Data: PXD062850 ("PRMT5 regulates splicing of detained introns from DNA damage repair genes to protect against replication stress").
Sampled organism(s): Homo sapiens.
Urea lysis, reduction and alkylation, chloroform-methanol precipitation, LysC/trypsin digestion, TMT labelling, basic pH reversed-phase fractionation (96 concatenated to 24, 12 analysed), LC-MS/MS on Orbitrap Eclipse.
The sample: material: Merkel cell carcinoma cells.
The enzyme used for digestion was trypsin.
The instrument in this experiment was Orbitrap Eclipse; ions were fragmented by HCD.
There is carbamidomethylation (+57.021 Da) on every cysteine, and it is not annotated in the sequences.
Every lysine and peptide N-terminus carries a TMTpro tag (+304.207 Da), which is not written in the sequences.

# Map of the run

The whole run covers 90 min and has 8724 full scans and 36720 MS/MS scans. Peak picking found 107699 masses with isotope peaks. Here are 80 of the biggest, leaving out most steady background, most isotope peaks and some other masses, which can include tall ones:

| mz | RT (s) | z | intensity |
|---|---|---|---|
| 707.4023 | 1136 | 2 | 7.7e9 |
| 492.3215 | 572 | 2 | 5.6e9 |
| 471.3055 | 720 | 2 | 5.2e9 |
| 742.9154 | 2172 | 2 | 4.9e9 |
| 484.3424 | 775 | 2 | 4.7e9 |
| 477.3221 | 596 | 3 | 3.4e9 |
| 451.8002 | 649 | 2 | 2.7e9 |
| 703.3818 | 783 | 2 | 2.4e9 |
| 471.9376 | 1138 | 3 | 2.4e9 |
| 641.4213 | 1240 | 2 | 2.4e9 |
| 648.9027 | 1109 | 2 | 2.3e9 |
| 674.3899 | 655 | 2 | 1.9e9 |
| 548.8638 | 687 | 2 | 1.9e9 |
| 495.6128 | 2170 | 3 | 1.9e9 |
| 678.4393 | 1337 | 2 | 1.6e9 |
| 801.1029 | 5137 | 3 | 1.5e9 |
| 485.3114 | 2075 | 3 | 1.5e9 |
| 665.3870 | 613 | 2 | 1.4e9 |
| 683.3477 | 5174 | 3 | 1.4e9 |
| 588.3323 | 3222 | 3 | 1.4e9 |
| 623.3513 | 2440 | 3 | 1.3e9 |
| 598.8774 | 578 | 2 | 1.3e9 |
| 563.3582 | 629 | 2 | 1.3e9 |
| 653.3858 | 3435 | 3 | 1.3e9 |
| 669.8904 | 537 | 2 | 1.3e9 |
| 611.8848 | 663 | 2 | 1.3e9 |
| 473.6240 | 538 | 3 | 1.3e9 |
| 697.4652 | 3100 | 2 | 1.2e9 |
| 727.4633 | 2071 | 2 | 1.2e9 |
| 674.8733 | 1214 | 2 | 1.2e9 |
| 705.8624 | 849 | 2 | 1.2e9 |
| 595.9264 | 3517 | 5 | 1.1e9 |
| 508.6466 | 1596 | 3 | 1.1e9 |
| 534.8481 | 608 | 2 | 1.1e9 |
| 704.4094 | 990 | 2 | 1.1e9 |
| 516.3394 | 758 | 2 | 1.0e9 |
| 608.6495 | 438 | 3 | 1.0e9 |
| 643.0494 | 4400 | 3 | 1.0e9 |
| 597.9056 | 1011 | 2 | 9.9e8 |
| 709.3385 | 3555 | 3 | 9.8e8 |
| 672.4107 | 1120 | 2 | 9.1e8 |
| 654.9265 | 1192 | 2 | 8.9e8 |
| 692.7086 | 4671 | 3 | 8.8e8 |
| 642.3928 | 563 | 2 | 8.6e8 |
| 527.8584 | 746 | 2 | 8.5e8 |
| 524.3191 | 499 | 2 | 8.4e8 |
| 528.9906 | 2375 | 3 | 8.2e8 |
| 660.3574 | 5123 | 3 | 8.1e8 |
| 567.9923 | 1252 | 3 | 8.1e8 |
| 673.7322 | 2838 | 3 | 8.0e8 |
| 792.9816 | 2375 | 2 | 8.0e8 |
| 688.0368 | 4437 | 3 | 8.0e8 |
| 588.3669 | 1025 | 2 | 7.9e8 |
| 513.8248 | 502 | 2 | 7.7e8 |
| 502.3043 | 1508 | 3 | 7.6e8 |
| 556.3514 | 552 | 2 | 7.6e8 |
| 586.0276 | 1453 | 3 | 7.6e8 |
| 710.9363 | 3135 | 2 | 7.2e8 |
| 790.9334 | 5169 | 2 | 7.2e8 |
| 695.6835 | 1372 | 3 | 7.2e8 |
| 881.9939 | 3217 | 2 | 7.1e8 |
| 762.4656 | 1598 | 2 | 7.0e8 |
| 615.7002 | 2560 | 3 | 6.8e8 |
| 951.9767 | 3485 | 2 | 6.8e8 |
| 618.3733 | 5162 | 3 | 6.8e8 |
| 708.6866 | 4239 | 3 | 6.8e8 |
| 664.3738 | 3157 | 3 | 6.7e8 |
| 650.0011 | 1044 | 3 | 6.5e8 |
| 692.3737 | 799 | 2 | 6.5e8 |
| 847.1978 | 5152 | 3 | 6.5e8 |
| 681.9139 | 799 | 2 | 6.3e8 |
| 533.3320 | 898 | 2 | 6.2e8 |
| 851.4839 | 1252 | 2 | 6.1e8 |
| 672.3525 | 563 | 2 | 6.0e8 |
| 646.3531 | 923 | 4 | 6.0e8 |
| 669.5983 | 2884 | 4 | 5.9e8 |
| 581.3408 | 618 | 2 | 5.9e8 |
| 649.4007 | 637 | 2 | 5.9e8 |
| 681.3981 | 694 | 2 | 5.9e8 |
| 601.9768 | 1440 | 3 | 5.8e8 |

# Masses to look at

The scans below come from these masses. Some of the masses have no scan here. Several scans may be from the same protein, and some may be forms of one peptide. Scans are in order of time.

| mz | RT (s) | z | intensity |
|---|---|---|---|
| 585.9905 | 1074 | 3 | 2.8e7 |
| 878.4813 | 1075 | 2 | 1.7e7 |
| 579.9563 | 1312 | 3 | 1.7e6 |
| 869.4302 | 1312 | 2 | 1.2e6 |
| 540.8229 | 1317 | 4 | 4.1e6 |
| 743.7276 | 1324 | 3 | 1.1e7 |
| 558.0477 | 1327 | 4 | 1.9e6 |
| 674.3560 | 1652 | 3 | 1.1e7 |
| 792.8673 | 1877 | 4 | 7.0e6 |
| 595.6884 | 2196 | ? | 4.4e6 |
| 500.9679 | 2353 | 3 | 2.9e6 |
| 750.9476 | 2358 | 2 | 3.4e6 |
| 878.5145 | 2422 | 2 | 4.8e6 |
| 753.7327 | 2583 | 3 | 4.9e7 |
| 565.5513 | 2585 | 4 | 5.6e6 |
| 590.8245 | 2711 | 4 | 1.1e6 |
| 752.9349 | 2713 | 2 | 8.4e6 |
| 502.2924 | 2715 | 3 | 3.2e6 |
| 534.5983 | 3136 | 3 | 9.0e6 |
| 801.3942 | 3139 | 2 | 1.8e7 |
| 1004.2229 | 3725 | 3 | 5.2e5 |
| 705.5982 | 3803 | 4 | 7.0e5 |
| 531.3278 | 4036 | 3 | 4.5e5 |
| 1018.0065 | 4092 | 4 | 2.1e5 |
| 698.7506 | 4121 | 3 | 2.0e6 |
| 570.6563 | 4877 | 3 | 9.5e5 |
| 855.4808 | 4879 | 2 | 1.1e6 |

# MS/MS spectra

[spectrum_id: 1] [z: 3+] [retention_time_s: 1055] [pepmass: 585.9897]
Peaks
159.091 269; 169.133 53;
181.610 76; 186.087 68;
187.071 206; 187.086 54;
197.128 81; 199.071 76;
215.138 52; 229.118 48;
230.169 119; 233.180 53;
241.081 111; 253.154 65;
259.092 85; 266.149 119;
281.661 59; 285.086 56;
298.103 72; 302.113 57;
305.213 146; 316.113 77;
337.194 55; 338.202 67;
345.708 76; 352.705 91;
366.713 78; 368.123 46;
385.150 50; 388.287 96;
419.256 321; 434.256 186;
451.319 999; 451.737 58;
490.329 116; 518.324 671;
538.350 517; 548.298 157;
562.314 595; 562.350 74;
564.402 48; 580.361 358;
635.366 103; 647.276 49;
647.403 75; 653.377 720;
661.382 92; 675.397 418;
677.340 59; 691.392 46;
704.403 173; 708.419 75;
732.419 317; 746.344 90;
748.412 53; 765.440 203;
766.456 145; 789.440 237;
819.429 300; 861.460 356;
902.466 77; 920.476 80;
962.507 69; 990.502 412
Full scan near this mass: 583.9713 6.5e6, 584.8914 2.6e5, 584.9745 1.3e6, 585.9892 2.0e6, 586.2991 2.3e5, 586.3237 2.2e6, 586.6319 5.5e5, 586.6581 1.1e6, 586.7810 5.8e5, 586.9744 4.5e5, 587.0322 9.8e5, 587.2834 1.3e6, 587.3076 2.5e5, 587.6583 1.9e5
Proposed peptide: EQLGEEIDSK
Probability: 0.99
Protein: Nucleolar RNA helicase 2 (DDX21, Q9NR30)
Explained peaks:
internal GE	187.071
internal ID	229.118
internal EE-H2O	241.081
internal EE	259.092
internal GEE-H2O	298.103
cleaved tag	305.213
internal GEE	316.113
b1	434.256
y1	451.319
y2	538.350
b2	562.314
y3-H2O	635.366
a3	647.403
y3	653.377
b3	675.397
b4	732.419
y4	766.456
b5	861.460
a6	962.507
b6	990.502

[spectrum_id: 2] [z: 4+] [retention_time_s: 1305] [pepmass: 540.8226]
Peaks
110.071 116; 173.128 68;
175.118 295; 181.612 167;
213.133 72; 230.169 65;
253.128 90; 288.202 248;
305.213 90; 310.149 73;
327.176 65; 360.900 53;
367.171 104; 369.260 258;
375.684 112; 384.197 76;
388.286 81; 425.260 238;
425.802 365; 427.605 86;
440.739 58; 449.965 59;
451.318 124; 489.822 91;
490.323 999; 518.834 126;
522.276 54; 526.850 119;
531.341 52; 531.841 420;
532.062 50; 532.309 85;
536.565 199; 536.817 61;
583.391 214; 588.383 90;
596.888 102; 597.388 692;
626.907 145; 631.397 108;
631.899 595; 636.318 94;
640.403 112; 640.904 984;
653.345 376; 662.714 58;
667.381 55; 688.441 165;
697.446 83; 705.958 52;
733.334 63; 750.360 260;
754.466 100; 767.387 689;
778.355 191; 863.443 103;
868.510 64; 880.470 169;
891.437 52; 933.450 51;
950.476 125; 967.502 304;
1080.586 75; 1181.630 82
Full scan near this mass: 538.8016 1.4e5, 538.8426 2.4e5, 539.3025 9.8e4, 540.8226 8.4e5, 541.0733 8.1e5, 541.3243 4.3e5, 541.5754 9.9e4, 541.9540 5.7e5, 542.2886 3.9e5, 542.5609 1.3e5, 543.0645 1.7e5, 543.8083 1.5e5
Proposed peptide: KLETLSLNNNHLR
Probability: 0.99
Protein: Leucine-rich repeat-containing protein 57 (LRRC57, Q8N9N7)
Explained peaks:
H immonium	110.071
y1	175.118
y3++	213.133
y2	288.202
cleaved tag	305.213
y5++	327.176
b1++	369.260
y6-NH3++	375.684
y6++	384.197
y3	425.260
b2++	425.802
y7++	440.739
b3++	490.323
y4-NH3	522.276
b4-H2O++	531.841
prec-NH3++++	536.565
prec-NH3++++ 13C	536.817
b5-H2O++	588.383
b5++	597.388
b6-H2O++	631.899
y5-NH3	636.318
b6++	640.904
y5	653.345
b7-H2O++	688.441
b7++	697.446
y6-NH3	750.360
b8++	754.466
y6	767.387
y7-NH3	863.443
b10++	868.510
y7	880.470
y8-NH3	950.476
y8	967.502
y9	1080.586
y10	1181.630

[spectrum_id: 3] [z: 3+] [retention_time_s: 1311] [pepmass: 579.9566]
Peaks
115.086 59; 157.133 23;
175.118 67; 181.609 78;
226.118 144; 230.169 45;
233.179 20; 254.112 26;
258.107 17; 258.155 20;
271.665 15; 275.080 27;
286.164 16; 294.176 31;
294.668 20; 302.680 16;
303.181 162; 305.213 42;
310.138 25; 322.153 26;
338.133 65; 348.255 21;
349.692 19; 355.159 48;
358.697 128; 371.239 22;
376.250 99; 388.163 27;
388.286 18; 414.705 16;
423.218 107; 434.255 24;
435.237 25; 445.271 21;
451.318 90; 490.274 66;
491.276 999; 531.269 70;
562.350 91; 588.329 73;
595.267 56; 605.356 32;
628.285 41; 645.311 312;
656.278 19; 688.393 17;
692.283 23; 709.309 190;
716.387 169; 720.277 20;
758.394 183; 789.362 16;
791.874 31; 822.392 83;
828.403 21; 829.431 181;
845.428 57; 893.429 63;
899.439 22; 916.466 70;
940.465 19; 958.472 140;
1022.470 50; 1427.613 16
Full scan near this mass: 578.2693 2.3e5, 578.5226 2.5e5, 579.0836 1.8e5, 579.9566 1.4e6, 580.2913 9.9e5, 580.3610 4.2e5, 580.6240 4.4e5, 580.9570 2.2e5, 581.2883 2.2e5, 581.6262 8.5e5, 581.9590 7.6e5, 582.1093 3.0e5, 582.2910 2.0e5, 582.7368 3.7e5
Proposed peptide: ADPQEAINCLM[Oxidation]R
Probability: 0.99
Protein: Alpha-soluble NSF attachment protein (NAPA, P54920)
Explained peaks:
y1	175.118
internal PQ	226.118
internal QE	258.107
y2-CH4SO	258.155
internal NC	275.080
cleaved tag	305.213
y2	322.153
a1	348.255
y5++	355.159
y3-CH4SO	371.239
b1	376.250
internal INC	388.163
y3	435.237
b2	491.276
y4-CH4SO	531.269
b3	588.329
y4	595.267
y5-CH4SO	645.311
a4	688.393
y5-NH3	692.283
y5	709.309
b4	716.387
y6-CH4SO	758.394
y6	822.392
b5-NH3	828.403
y7-CH4SO	829.431
b5	845.428
y7	893.429
b6-NH3	899.439
b6	916.466
y8-CH4SO	958.472
y8	1022.470

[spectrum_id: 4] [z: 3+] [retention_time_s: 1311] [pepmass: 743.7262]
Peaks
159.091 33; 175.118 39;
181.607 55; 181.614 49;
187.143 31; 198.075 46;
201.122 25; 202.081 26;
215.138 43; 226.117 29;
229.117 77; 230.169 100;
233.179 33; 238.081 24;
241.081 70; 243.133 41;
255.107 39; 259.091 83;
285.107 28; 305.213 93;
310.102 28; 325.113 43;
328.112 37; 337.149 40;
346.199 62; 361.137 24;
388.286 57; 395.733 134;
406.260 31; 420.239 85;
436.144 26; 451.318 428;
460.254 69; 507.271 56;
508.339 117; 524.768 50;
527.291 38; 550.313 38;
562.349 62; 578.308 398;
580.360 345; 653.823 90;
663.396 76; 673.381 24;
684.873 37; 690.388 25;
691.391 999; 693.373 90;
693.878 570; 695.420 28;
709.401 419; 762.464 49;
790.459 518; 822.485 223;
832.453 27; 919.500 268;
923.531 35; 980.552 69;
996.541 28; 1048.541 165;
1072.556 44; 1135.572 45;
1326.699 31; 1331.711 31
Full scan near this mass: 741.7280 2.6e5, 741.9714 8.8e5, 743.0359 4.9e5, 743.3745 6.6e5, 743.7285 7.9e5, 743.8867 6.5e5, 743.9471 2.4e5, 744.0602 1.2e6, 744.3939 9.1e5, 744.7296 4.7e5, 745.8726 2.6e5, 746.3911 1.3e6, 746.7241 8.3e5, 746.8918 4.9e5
Proposed peptide: DSALVEESNGTLEEK
Probability: 0.99
Protein: tRNA (adenine(58)-N(1))-methyltransferase non-catalytic subunit TRM6 (TRMT6, Q9UJA5)
Explained peaks:
internal TL-CO	187.143
internal VE-CO	201.122
internal SN	202.081
internal TL	215.138
internal VE	229.117
internal EE-H2O	241.081
internal LE	243.133
internal EE	259.091
cleaved tag	305.213
y3-H2O++	346.199
b1	420.239
y1	451.318
b2	507.271
a3	550.313
y2-H2O	562.349
b3	578.308
y2	580.360
a4	663.396
b4-H2O	673.381
b4	691.391
y3	709.401
a5	762.464
b5	790.459
y4	822.485
b6	919.500
y5	923.531
y6	980.552
b7	1048.541
b8	1135.572

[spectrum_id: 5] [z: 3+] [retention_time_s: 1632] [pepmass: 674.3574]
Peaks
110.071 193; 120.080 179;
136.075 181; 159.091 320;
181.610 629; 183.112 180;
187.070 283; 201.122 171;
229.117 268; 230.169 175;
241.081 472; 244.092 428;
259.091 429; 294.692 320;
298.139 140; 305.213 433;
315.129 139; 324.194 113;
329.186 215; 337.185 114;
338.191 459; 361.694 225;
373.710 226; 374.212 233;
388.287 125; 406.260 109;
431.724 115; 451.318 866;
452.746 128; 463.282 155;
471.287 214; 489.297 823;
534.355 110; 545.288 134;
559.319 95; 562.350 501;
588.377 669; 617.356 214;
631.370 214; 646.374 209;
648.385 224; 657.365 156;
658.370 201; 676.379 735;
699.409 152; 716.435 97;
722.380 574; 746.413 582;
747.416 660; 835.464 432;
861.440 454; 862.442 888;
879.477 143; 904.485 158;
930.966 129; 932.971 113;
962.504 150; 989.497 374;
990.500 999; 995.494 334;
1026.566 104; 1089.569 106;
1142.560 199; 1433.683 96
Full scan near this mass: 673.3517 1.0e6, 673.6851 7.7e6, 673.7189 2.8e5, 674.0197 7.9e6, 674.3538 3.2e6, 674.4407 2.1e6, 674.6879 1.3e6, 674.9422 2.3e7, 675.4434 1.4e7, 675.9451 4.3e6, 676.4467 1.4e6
Proposed peptide: TGVCICFYQHK
Probability: 0.99
Protein: Nucleolar RNA helicase 2 (DDX21, Q9NR30)
Explained peaks:
H immonium	110.071
F immonium	120.080
Y immonium	136.075
y2++	294.692
cleaved tag	305.213
b1	406.260
y1	451.318
b2	463.282
a3	534.355
b3	562.350
y2	588.377
y3-NH3	699.409
y3	716.435
b4	722.380
b5	835.464
b6	995.494
y5	1026.566
b7	1142.560
b9	1433.683

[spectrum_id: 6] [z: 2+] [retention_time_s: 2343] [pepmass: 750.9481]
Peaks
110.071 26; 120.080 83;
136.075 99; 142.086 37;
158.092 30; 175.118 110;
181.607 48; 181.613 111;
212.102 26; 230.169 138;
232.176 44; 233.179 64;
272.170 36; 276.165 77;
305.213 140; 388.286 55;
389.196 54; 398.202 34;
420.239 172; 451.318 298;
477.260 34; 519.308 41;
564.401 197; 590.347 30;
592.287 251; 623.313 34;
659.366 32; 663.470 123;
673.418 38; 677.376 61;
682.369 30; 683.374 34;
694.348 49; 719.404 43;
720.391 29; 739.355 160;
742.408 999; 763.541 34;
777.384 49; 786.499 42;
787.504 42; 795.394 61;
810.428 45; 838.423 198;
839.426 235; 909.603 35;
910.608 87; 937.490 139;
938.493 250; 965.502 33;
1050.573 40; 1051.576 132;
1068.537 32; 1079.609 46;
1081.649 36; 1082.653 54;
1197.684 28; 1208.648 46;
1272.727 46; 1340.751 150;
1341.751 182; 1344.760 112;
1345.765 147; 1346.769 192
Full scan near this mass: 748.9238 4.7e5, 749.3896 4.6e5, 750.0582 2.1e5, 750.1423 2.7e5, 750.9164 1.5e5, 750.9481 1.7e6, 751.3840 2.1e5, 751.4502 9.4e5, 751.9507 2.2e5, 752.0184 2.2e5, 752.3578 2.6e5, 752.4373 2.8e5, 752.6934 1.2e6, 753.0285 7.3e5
Proposed peptide: DGDFVVLK
Probability: 0.99
Protein: tRNA (adenine(58)-N(1))-methyltransferase non-catalytic subunit TRM6 (TRMT6, Q9UJA5)
Explained peaks:
F immonium	120.080
cleaved tag	305.213
b1	420.239
y1	451.318
b2	477.260
y2	564.401
b3	592.287
y3	663.470
b4	739.355
a5	810.428
b5	838.423
y5	909.603
b6	937.490
b7	1050.573
y7	1081.649

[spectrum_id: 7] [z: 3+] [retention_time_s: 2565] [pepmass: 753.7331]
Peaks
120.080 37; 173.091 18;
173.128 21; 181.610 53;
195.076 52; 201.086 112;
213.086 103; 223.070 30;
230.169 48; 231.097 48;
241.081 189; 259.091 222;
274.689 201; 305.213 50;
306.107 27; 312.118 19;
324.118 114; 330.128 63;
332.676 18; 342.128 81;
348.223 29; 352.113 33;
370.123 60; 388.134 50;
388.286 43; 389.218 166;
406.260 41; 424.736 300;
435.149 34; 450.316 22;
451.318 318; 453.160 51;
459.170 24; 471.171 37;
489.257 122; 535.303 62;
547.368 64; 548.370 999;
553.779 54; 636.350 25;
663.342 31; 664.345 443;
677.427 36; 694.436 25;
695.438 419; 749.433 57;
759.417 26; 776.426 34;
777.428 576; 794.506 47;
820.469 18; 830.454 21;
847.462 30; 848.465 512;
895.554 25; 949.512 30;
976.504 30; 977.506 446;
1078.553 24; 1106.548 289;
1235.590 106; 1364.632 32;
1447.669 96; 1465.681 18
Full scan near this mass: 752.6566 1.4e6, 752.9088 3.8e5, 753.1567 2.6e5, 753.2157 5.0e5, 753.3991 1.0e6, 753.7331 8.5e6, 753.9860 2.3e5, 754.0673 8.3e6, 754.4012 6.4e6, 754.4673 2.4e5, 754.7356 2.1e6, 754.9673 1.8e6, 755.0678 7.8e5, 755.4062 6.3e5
Proposed peptide: TEEIAEEEETVFPK
Probability: 0.99
Protein: Nucleolar RNA helicase 2 (DDX21, Q9NR30)
Explained peaks:
F immonium	120.080
internal AE-CO	173.091
internal AE	201.086
internal ET-H2O	213.086
internal ET	231.097
internal EE-H2O	241.081
internal EE	259.091
y2++	274.689
cleaved tag	305.213
internal AEE-H2O	312.118
internal AEE	330.128
y3++	348.223
internal EEE-H2O	370.123
internal EEE	388.134
b1	406.260
y1	451.318
internal AEEE	459.170
b2	535.303
y2	548.370
a3	636.350
b3	664.345
y3-H2O	677.427
y3	695.438
a4	749.433
b4-H2O	759.417
b4	777.428
y4	794.506
a5	820.469
b5-H2O	830.454
b5	848.465
y5	895.554
a6	949.512
b6	977.506
a7	1078.553
b7	1106.548
b8	1235.590
b9	1364.632
b10-H2O	1447.669
b10	1465.681

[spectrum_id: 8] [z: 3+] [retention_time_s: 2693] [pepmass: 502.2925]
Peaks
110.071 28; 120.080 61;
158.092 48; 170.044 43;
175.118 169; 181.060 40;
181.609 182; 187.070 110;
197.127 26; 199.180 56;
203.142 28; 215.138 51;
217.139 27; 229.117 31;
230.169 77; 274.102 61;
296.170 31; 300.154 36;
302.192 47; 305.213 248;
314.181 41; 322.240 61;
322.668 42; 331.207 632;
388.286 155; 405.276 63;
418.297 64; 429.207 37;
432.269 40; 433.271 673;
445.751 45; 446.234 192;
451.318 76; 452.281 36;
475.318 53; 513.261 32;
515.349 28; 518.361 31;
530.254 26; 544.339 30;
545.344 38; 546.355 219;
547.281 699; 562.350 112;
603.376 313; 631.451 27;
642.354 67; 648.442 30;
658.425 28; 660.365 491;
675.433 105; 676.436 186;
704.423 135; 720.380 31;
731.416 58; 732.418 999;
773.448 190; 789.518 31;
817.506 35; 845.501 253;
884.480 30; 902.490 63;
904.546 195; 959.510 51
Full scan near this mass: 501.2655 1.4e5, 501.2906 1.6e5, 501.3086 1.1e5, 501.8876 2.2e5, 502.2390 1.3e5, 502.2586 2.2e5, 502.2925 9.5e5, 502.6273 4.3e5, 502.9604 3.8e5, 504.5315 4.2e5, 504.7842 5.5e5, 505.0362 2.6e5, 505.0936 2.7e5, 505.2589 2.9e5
Proposed peptide: QLGELLTDGVR
Probability: 0.99
Protein: Interferon regulatory factor 2-binding protein 1 (IRF2BP1, Q8IU81)
Explained peaks:
y1-NH3	158.092
y1	175.118
internal GE	187.070
internal LT-H2O	197.127
internal LT	215.138
internal TDG	274.102
internal LGE	300.154
cleaved tag	305.213
y3-NH3	314.181
y3	331.207
a1	405.276
y4-NH3	429.207
b1	433.271
y4	446.234
a2	518.361
y5-NH3	530.254
b2	546.355
y5	547.281
b3	603.376
y6-H2O	642.354
y6	660.365
a4	704.423
b4	732.418
y7	773.448
a5	817.506
b5	845.501
y8-H2O	884.480
y8	902.490
y9	959.510

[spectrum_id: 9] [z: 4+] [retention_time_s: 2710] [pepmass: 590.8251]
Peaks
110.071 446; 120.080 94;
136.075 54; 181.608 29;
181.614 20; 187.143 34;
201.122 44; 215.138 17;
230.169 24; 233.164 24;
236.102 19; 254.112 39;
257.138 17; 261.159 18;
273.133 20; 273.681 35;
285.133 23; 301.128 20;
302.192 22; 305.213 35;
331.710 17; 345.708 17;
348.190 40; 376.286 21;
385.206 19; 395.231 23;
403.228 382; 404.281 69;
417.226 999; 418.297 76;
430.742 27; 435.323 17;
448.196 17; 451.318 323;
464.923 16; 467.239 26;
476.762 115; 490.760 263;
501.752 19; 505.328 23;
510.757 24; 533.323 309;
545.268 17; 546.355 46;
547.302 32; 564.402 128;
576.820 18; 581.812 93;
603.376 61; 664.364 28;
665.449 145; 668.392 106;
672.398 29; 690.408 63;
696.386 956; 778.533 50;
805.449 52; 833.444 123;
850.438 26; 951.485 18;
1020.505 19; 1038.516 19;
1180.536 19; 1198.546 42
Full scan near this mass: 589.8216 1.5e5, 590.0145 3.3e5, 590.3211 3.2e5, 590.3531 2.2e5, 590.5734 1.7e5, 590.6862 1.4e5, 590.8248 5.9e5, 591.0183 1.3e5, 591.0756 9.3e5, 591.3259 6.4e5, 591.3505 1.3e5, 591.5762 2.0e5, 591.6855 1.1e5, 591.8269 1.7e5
Proposed peptide: LQGSCTSCPSSIITLK
Probability: 0.99
Protein: NFU1 iron-sulfur cluster scaffold homolog, mitochondrial (NFU1, Q9UMS0)
Explained peaks:
cleaved tag	305.213
internal PSSI	385.206
b1	418.297
y1	451.318
b2	546.355
y2	564.402
b3	603.376
y3	665.449
b4-H2O	672.398
b4	690.408
y4	778.533
b5	850.438
b6	951.485
b7-H2O	1020.505
b7	1038.516
b8-H2O	1180.536
b8	1198.546

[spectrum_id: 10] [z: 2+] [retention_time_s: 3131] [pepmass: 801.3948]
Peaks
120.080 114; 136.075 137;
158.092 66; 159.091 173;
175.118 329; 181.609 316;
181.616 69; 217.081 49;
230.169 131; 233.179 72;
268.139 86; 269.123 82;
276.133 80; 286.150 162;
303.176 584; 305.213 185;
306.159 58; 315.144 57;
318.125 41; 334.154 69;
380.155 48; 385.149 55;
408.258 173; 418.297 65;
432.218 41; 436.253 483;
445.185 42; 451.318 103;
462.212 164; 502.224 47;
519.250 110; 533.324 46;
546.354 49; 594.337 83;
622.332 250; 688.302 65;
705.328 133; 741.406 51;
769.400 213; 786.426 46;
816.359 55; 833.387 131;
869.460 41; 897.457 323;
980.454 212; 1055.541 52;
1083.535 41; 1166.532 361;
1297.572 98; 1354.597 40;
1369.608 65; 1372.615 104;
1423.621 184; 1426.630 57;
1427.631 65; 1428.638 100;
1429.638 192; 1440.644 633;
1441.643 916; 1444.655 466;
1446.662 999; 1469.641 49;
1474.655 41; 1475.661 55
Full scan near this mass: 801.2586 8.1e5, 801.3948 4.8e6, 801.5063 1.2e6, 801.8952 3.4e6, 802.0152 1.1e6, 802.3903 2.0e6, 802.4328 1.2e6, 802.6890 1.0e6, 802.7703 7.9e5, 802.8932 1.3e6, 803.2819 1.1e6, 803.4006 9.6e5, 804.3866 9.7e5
Proposed peptide: MWFQWSEQR
Probability: 0.99
Protein: Surfeit locus protein 4 (SURF4, O15260)
Explained peaks:
F immonium	120.080
y1-NH3	158.092
W immonium	159.091
y1	175.118
internal SE	217.081
internal FQ	276.133
y2-NH3	286.150
y2	303.176
cleaved tag	305.213
internal WF-CO	306.159
internal QW	315.144
internal WF	334.154
a1	408.258
y3	432.218
b1	436.253
internal WFQ	462.212
y4-NH3	502.224
y4	519.250
a2	594.337
b2	622.332
y5-NH3	688.302
y5	705.328
a3	741.406
b3	769.400
y6-NH3	816.359
y6	833.387
a4	869.460
b4	897.457
y7	980.454
a5	1055.541
b5	1083.535
y8	1166.532

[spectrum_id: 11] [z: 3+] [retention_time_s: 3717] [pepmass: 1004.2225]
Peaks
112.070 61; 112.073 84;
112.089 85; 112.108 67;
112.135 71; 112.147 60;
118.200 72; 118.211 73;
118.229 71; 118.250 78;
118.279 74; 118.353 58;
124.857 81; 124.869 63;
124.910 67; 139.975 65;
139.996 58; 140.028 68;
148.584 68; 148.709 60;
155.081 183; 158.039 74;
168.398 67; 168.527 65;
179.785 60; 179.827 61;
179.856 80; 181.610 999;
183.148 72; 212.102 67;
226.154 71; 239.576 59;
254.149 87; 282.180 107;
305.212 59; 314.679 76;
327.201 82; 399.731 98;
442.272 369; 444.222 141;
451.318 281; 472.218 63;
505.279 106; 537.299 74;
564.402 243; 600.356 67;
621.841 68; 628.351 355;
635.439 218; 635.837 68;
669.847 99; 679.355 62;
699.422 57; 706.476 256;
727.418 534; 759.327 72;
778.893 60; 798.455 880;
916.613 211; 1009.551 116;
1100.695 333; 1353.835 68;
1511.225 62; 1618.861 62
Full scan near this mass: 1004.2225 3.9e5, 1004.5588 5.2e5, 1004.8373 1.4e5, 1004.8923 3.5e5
Proposed peptide: HWVAPGGPYSAETPGVPSPIAALK
Probability: 0.99
Protein: Interferon regulatory factor 2-binding protein 1 (IRF2BP1, Q8IU81)
Explained peaks:
internal PG	155.081
internal PGG	212.102
internal PGV	254.149
internal PIA	282.180
cleaved tag	305.212
b2++	314.679
b4++	399.731
b1	442.272
y1	451.318
internal PGGPY	472.218
b7++	505.279
internal PSPIAA	537.299
y2	564.402
a2	600.356
b2	628.351
y3	635.439
b10-H2O++	669.847
a3	699.422
y4	706.476
b3	727.418
b12++	778.893
b4	798.455
y6	916.613
b7	1009.551
y8	1100.695
y11	1353.835

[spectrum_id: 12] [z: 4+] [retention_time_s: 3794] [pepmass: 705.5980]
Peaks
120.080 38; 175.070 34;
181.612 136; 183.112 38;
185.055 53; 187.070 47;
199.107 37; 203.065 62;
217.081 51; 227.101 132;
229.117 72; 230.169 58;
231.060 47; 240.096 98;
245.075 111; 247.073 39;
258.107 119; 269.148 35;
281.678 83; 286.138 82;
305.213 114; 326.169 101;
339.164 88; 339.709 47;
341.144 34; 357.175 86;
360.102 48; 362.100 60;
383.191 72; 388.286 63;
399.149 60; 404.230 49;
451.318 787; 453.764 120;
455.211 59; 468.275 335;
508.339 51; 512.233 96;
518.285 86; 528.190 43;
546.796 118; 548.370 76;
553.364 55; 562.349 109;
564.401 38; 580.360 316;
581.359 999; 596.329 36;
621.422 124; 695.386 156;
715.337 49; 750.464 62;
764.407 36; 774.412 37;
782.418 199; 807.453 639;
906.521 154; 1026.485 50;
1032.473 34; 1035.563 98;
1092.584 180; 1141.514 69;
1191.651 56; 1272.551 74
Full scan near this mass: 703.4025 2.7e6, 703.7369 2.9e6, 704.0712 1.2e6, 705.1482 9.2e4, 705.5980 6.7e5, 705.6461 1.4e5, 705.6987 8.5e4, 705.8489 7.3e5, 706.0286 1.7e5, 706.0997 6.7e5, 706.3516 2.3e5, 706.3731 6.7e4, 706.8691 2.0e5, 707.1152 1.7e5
Proposed peptide: YIPEVEGVEQVMDDESDEK
Probability: 0.99
Protein: NFU1 iron-sulfur cluster scaffold homolog, mitochondrial (NFU1, Q9UMS0)
Explained peaks:
internal SD-CO	175.070
internal SD-H2O	185.055
internal EG	187.070
internal PE-CO	199.107
internal SD	203.065
internal ES	217.081
internal PE	227.101
internal EV	229.117
internal DD	231.060
internal EQ-H2O	240.096
internal DE	245.075
internal MD	247.073
internal EQ	258.107
y2-H2O++	281.678
internal VEG	286.138
cleaved tag	305.213
internal PEV	326.169
internal VEQ-H2O	339.164
internal VEQ	357.175
internal DDE	360.102
internal MDD	362.100
y1	451.318
internal PEVE	455.211
b1	468.275
internal PEVEG	512.233
a2	553.364
y2-H2O	562.349
y2	580.360
b2	581.359
y3	695.386
y4-H2O	764.407
y4	782.418
b4	807.453
b5	906.521
y6	1026.485
b6	1035.563
b7	1092.584
y7	1141.514
b8	1191.651
y8	1272.551

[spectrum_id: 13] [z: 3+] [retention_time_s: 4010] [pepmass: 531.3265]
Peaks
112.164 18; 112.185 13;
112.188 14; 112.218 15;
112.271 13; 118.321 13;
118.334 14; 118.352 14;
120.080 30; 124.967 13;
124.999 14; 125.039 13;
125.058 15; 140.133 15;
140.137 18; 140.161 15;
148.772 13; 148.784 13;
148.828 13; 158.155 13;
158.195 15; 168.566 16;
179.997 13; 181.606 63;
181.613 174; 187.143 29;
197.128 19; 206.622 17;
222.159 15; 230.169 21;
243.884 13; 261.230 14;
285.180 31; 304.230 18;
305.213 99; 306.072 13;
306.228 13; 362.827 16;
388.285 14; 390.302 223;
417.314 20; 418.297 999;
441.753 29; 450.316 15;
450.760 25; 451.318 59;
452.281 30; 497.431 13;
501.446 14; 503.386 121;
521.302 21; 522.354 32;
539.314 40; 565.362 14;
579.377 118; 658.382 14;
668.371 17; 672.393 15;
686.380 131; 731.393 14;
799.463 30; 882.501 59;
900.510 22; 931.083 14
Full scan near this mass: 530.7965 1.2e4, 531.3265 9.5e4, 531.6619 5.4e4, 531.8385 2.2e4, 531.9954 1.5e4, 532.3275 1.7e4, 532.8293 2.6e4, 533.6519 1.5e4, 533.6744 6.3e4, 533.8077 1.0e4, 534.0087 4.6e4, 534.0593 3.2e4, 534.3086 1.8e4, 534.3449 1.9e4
Proposed peptide: FSFITLGAK
Probability: 0.99
Protein: Signal-induced proliferation-associated 1-like protein 2 (SIPA1L2, Q9P2F8)
Explained peaks:
F immonium	120.080
cleaved tag	305.213
y1	451.318
b1	452.281
b2-H2O	521.302
y2	522.354
b2	539.314
y3	579.377
a3	658.382
b3-H2O	668.371
b3	686.380
b4	799.463
b5-H2O	882.501
b5	900.510

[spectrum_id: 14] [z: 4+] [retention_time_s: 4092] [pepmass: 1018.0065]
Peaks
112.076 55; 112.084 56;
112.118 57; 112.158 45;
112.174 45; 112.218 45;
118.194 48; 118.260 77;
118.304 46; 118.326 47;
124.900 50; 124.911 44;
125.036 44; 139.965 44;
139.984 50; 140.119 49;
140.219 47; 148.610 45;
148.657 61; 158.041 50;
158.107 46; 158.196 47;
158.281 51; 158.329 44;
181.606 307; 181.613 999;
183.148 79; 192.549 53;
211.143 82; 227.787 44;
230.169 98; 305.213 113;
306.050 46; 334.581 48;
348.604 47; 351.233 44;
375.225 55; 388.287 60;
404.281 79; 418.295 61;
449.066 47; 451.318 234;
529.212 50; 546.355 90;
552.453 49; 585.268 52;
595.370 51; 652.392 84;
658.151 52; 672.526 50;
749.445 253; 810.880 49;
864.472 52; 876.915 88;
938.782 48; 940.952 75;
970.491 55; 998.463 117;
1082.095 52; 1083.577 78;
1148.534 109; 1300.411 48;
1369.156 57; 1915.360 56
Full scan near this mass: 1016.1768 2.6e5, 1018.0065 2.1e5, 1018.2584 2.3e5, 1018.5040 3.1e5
Proposed peptide: VASFCTLTDMQHGQDLEGAQELPLCVDPGSGK
Probability: 0.90
Protein: Signal-induced proliferation-associated 1-like protein 2 (SIPA1L2, Q9P2F8)
Explained peaks:
cleaved tag	305.213
y5++	375.225
b1	404.281
y1	451.318
internal PLCVD	585.268
y3	595.370
y4	652.392
y5	749.445
y6	864.472
b13++	876.915
b14++	940.952
b6	970.491
b15++	998.463
b7	1083.577

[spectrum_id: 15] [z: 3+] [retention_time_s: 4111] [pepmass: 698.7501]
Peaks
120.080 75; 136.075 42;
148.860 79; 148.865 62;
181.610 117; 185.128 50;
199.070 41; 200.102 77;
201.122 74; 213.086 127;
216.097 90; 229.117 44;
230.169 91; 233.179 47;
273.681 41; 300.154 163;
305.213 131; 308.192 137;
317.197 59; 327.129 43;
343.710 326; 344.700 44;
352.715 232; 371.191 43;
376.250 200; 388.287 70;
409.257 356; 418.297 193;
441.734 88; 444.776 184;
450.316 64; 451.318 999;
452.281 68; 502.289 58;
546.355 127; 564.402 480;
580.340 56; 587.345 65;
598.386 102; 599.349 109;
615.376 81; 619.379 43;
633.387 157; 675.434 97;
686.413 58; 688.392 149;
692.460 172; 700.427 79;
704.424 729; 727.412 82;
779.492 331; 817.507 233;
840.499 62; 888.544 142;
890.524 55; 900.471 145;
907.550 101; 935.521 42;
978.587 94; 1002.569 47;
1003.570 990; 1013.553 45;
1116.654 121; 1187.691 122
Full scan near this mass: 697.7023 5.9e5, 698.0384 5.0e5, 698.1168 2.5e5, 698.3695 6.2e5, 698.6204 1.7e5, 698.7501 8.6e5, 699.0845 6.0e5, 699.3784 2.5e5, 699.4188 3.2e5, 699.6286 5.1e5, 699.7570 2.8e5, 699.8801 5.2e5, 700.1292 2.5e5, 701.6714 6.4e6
Proposed peptide: IQSALADIAQSQLK
Probability: 0.99
Protein: Mediator of RNA polymerase II transcription subunit 21 (MED21, Q13503)
Explained peaks:
internal AL	185.128
internal AQ	200.102
internal DI-CO	201.122
internal QS	216.097
internal DI	229.117
internal LAD	300.154
cleaved tag	305.213
internal ALAD	371.191
b1	418.297
y1	451.318
b2	546.355
y2	564.402
b3-H2O	615.376
b3	633.387
y3-NH3	675.434
b4-H2O	686.413
y3	692.460
b4	704.424
y4	779.492
b5	817.507
b6	888.544
y5-NH3	890.524
y5	907.550
y6	978.587
b7	1003.570
b8	1116.654
b9	1187.691

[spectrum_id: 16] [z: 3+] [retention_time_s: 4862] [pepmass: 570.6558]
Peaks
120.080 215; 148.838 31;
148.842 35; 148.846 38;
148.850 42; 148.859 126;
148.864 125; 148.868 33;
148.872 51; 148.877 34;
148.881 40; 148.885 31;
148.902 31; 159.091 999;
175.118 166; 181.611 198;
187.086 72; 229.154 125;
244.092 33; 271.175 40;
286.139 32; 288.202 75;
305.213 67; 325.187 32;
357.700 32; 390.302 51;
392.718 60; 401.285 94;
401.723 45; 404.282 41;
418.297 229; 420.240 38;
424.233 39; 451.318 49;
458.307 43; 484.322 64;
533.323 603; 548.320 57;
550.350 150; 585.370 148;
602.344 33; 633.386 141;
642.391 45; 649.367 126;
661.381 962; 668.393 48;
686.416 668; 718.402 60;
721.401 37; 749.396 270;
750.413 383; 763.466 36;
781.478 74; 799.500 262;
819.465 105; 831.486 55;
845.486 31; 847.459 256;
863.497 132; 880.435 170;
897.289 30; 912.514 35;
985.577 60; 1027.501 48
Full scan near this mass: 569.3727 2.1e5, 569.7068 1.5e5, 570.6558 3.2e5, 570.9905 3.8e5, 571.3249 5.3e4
Proposed peptide: LDQWLTTM[Oxidation]LLR
Probability: 0.99
Protein: Alpha-soluble NSF attachment protein (NAPA, P54920) (or a close relative)
Explained peaks:
W immonium	159.091
y1	175.118
internal DQ	244.092
y2-NH3	271.175
y2	288.202
cleaved tag	305.213
y5++	325.187
a1	390.302
y3	401.285
b1	418.297
y4-CH4SO	484.322
b2	533.323
y4	548.320
y5-CH4SO	585.370
a3	633.386
y5	649.367
b3	661.381
y6-CH4SO	686.416
y6	750.413
y7-CH4SO	799.500
a4	819.465
y7-H2O	845.486
b4	847.459
y7	863.497
y8-CH4SO	985.577

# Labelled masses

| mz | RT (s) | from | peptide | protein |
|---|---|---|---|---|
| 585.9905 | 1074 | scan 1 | EQLGEEIDSK | DDX21 |
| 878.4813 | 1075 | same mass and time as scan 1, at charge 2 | EQLGEEIDSK | DDX21 |
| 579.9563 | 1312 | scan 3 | ADPQEAINCLM[Oxidation]R | NAPA |
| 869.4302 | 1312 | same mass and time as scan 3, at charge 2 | ADPQEAINCLM[Oxidation]R | NAPA |
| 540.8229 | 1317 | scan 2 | KLETLSLNNNHLR | LRRC57 |
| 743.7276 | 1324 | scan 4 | DSALVEESNGTLEEK | TRMT6 |
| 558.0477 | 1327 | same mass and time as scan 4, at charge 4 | DSALVEESNGTLEEK | TRMT6 |
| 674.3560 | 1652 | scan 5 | TGVCICFYQHK | DDX21 |
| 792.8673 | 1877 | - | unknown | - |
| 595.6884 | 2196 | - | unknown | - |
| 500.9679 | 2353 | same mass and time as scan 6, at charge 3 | DGDFVVLK | TRMT6 |
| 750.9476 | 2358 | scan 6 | DGDFVVLK | TRMT6 |
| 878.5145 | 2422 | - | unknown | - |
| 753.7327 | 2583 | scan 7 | TEEIAEEEETVFPK | DDX21 |
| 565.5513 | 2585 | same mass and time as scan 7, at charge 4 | TEEIAEEEETVFPK | DDX21 |
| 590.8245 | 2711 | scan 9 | LQGSCTSCPSSIITLK | NFU1 |
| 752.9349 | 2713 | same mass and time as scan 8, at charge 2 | QLGELLTDGVR | IRF2BP1 |
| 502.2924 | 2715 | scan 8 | QLGELLTDGVR | IRF2BP1 |
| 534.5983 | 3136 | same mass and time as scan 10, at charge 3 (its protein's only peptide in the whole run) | MWFQWSEQR | SURF4 (rests on one peptide) |
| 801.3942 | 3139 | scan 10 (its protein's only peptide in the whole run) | MWFQWSEQR | SURF4 (rests on one peptide) |
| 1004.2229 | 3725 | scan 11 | HWVAPGGPYSAETPGVPSPIAALK | IRF2BP1 |
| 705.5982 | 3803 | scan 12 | YIPEVEGVEQVMDDESDEK | NFU1 |
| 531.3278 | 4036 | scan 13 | FSFITLGAK | SIPA1L2 |
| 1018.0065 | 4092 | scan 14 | VASFCTLTDMQHGQDLEGAQELPLCVDPGSGK | SIPA1L2 |
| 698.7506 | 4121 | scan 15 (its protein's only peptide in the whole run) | IQSALADIAQSQLK | MED21 (rests on one peptide) |
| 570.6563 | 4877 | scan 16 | LDQWLTTM[Oxidation]LLR | NAPA (or a close relative) |
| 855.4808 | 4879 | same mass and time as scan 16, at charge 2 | LDQWLTTM[Oxidation]LLR | NAPA (or a close relative) |

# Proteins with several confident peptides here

- Scans 1, 5 and 7: 3 peptides of Nucleolar RNA helicase 2 (DDX21, Q9NR30). These scans cover residues 41-54, 534-544 and 659-668 of its 783 residues.
- Scans 3 and 16: 2 peptides of Alpha-soluble NSF attachment protein (NAPA, P54920). These scans cover residues 95-106 and 272-282 of its 295 residues. 1 of the peptides could also come from a close relative.
- Scans 4 and 6: 2 peptides of tRNA (adenine(58)-N(1))-methyltransferase non-catalytic subunit TRM6 (TRMT6, Q9UJA5). These scans cover residues 22-29 and 281-295 of its 497 residues.
- Scans 8 and 11: 2 peptides of Interferon regulatory factor 2-binding protein 1 (IRF2BP1, Q8IU81). These scans cover residues 329-339 and 404-427 of its 584 residues.
- Scans 9 and 12: 2 peptides of NFU1 iron-sulfur cluster scaffold homolog, mitochondrial (NFU1, Q9UMS0). These scans cover residues 206-221 and 231-249 of its 254 residues.
- Scans 13 and 14: 2 peptides of Signal-induced proliferation-associated 1-like protein 2 (SIPA1L2, Q9P2F8). These scans cover residues 828-836 and 1609-1640 of its 1722 residues.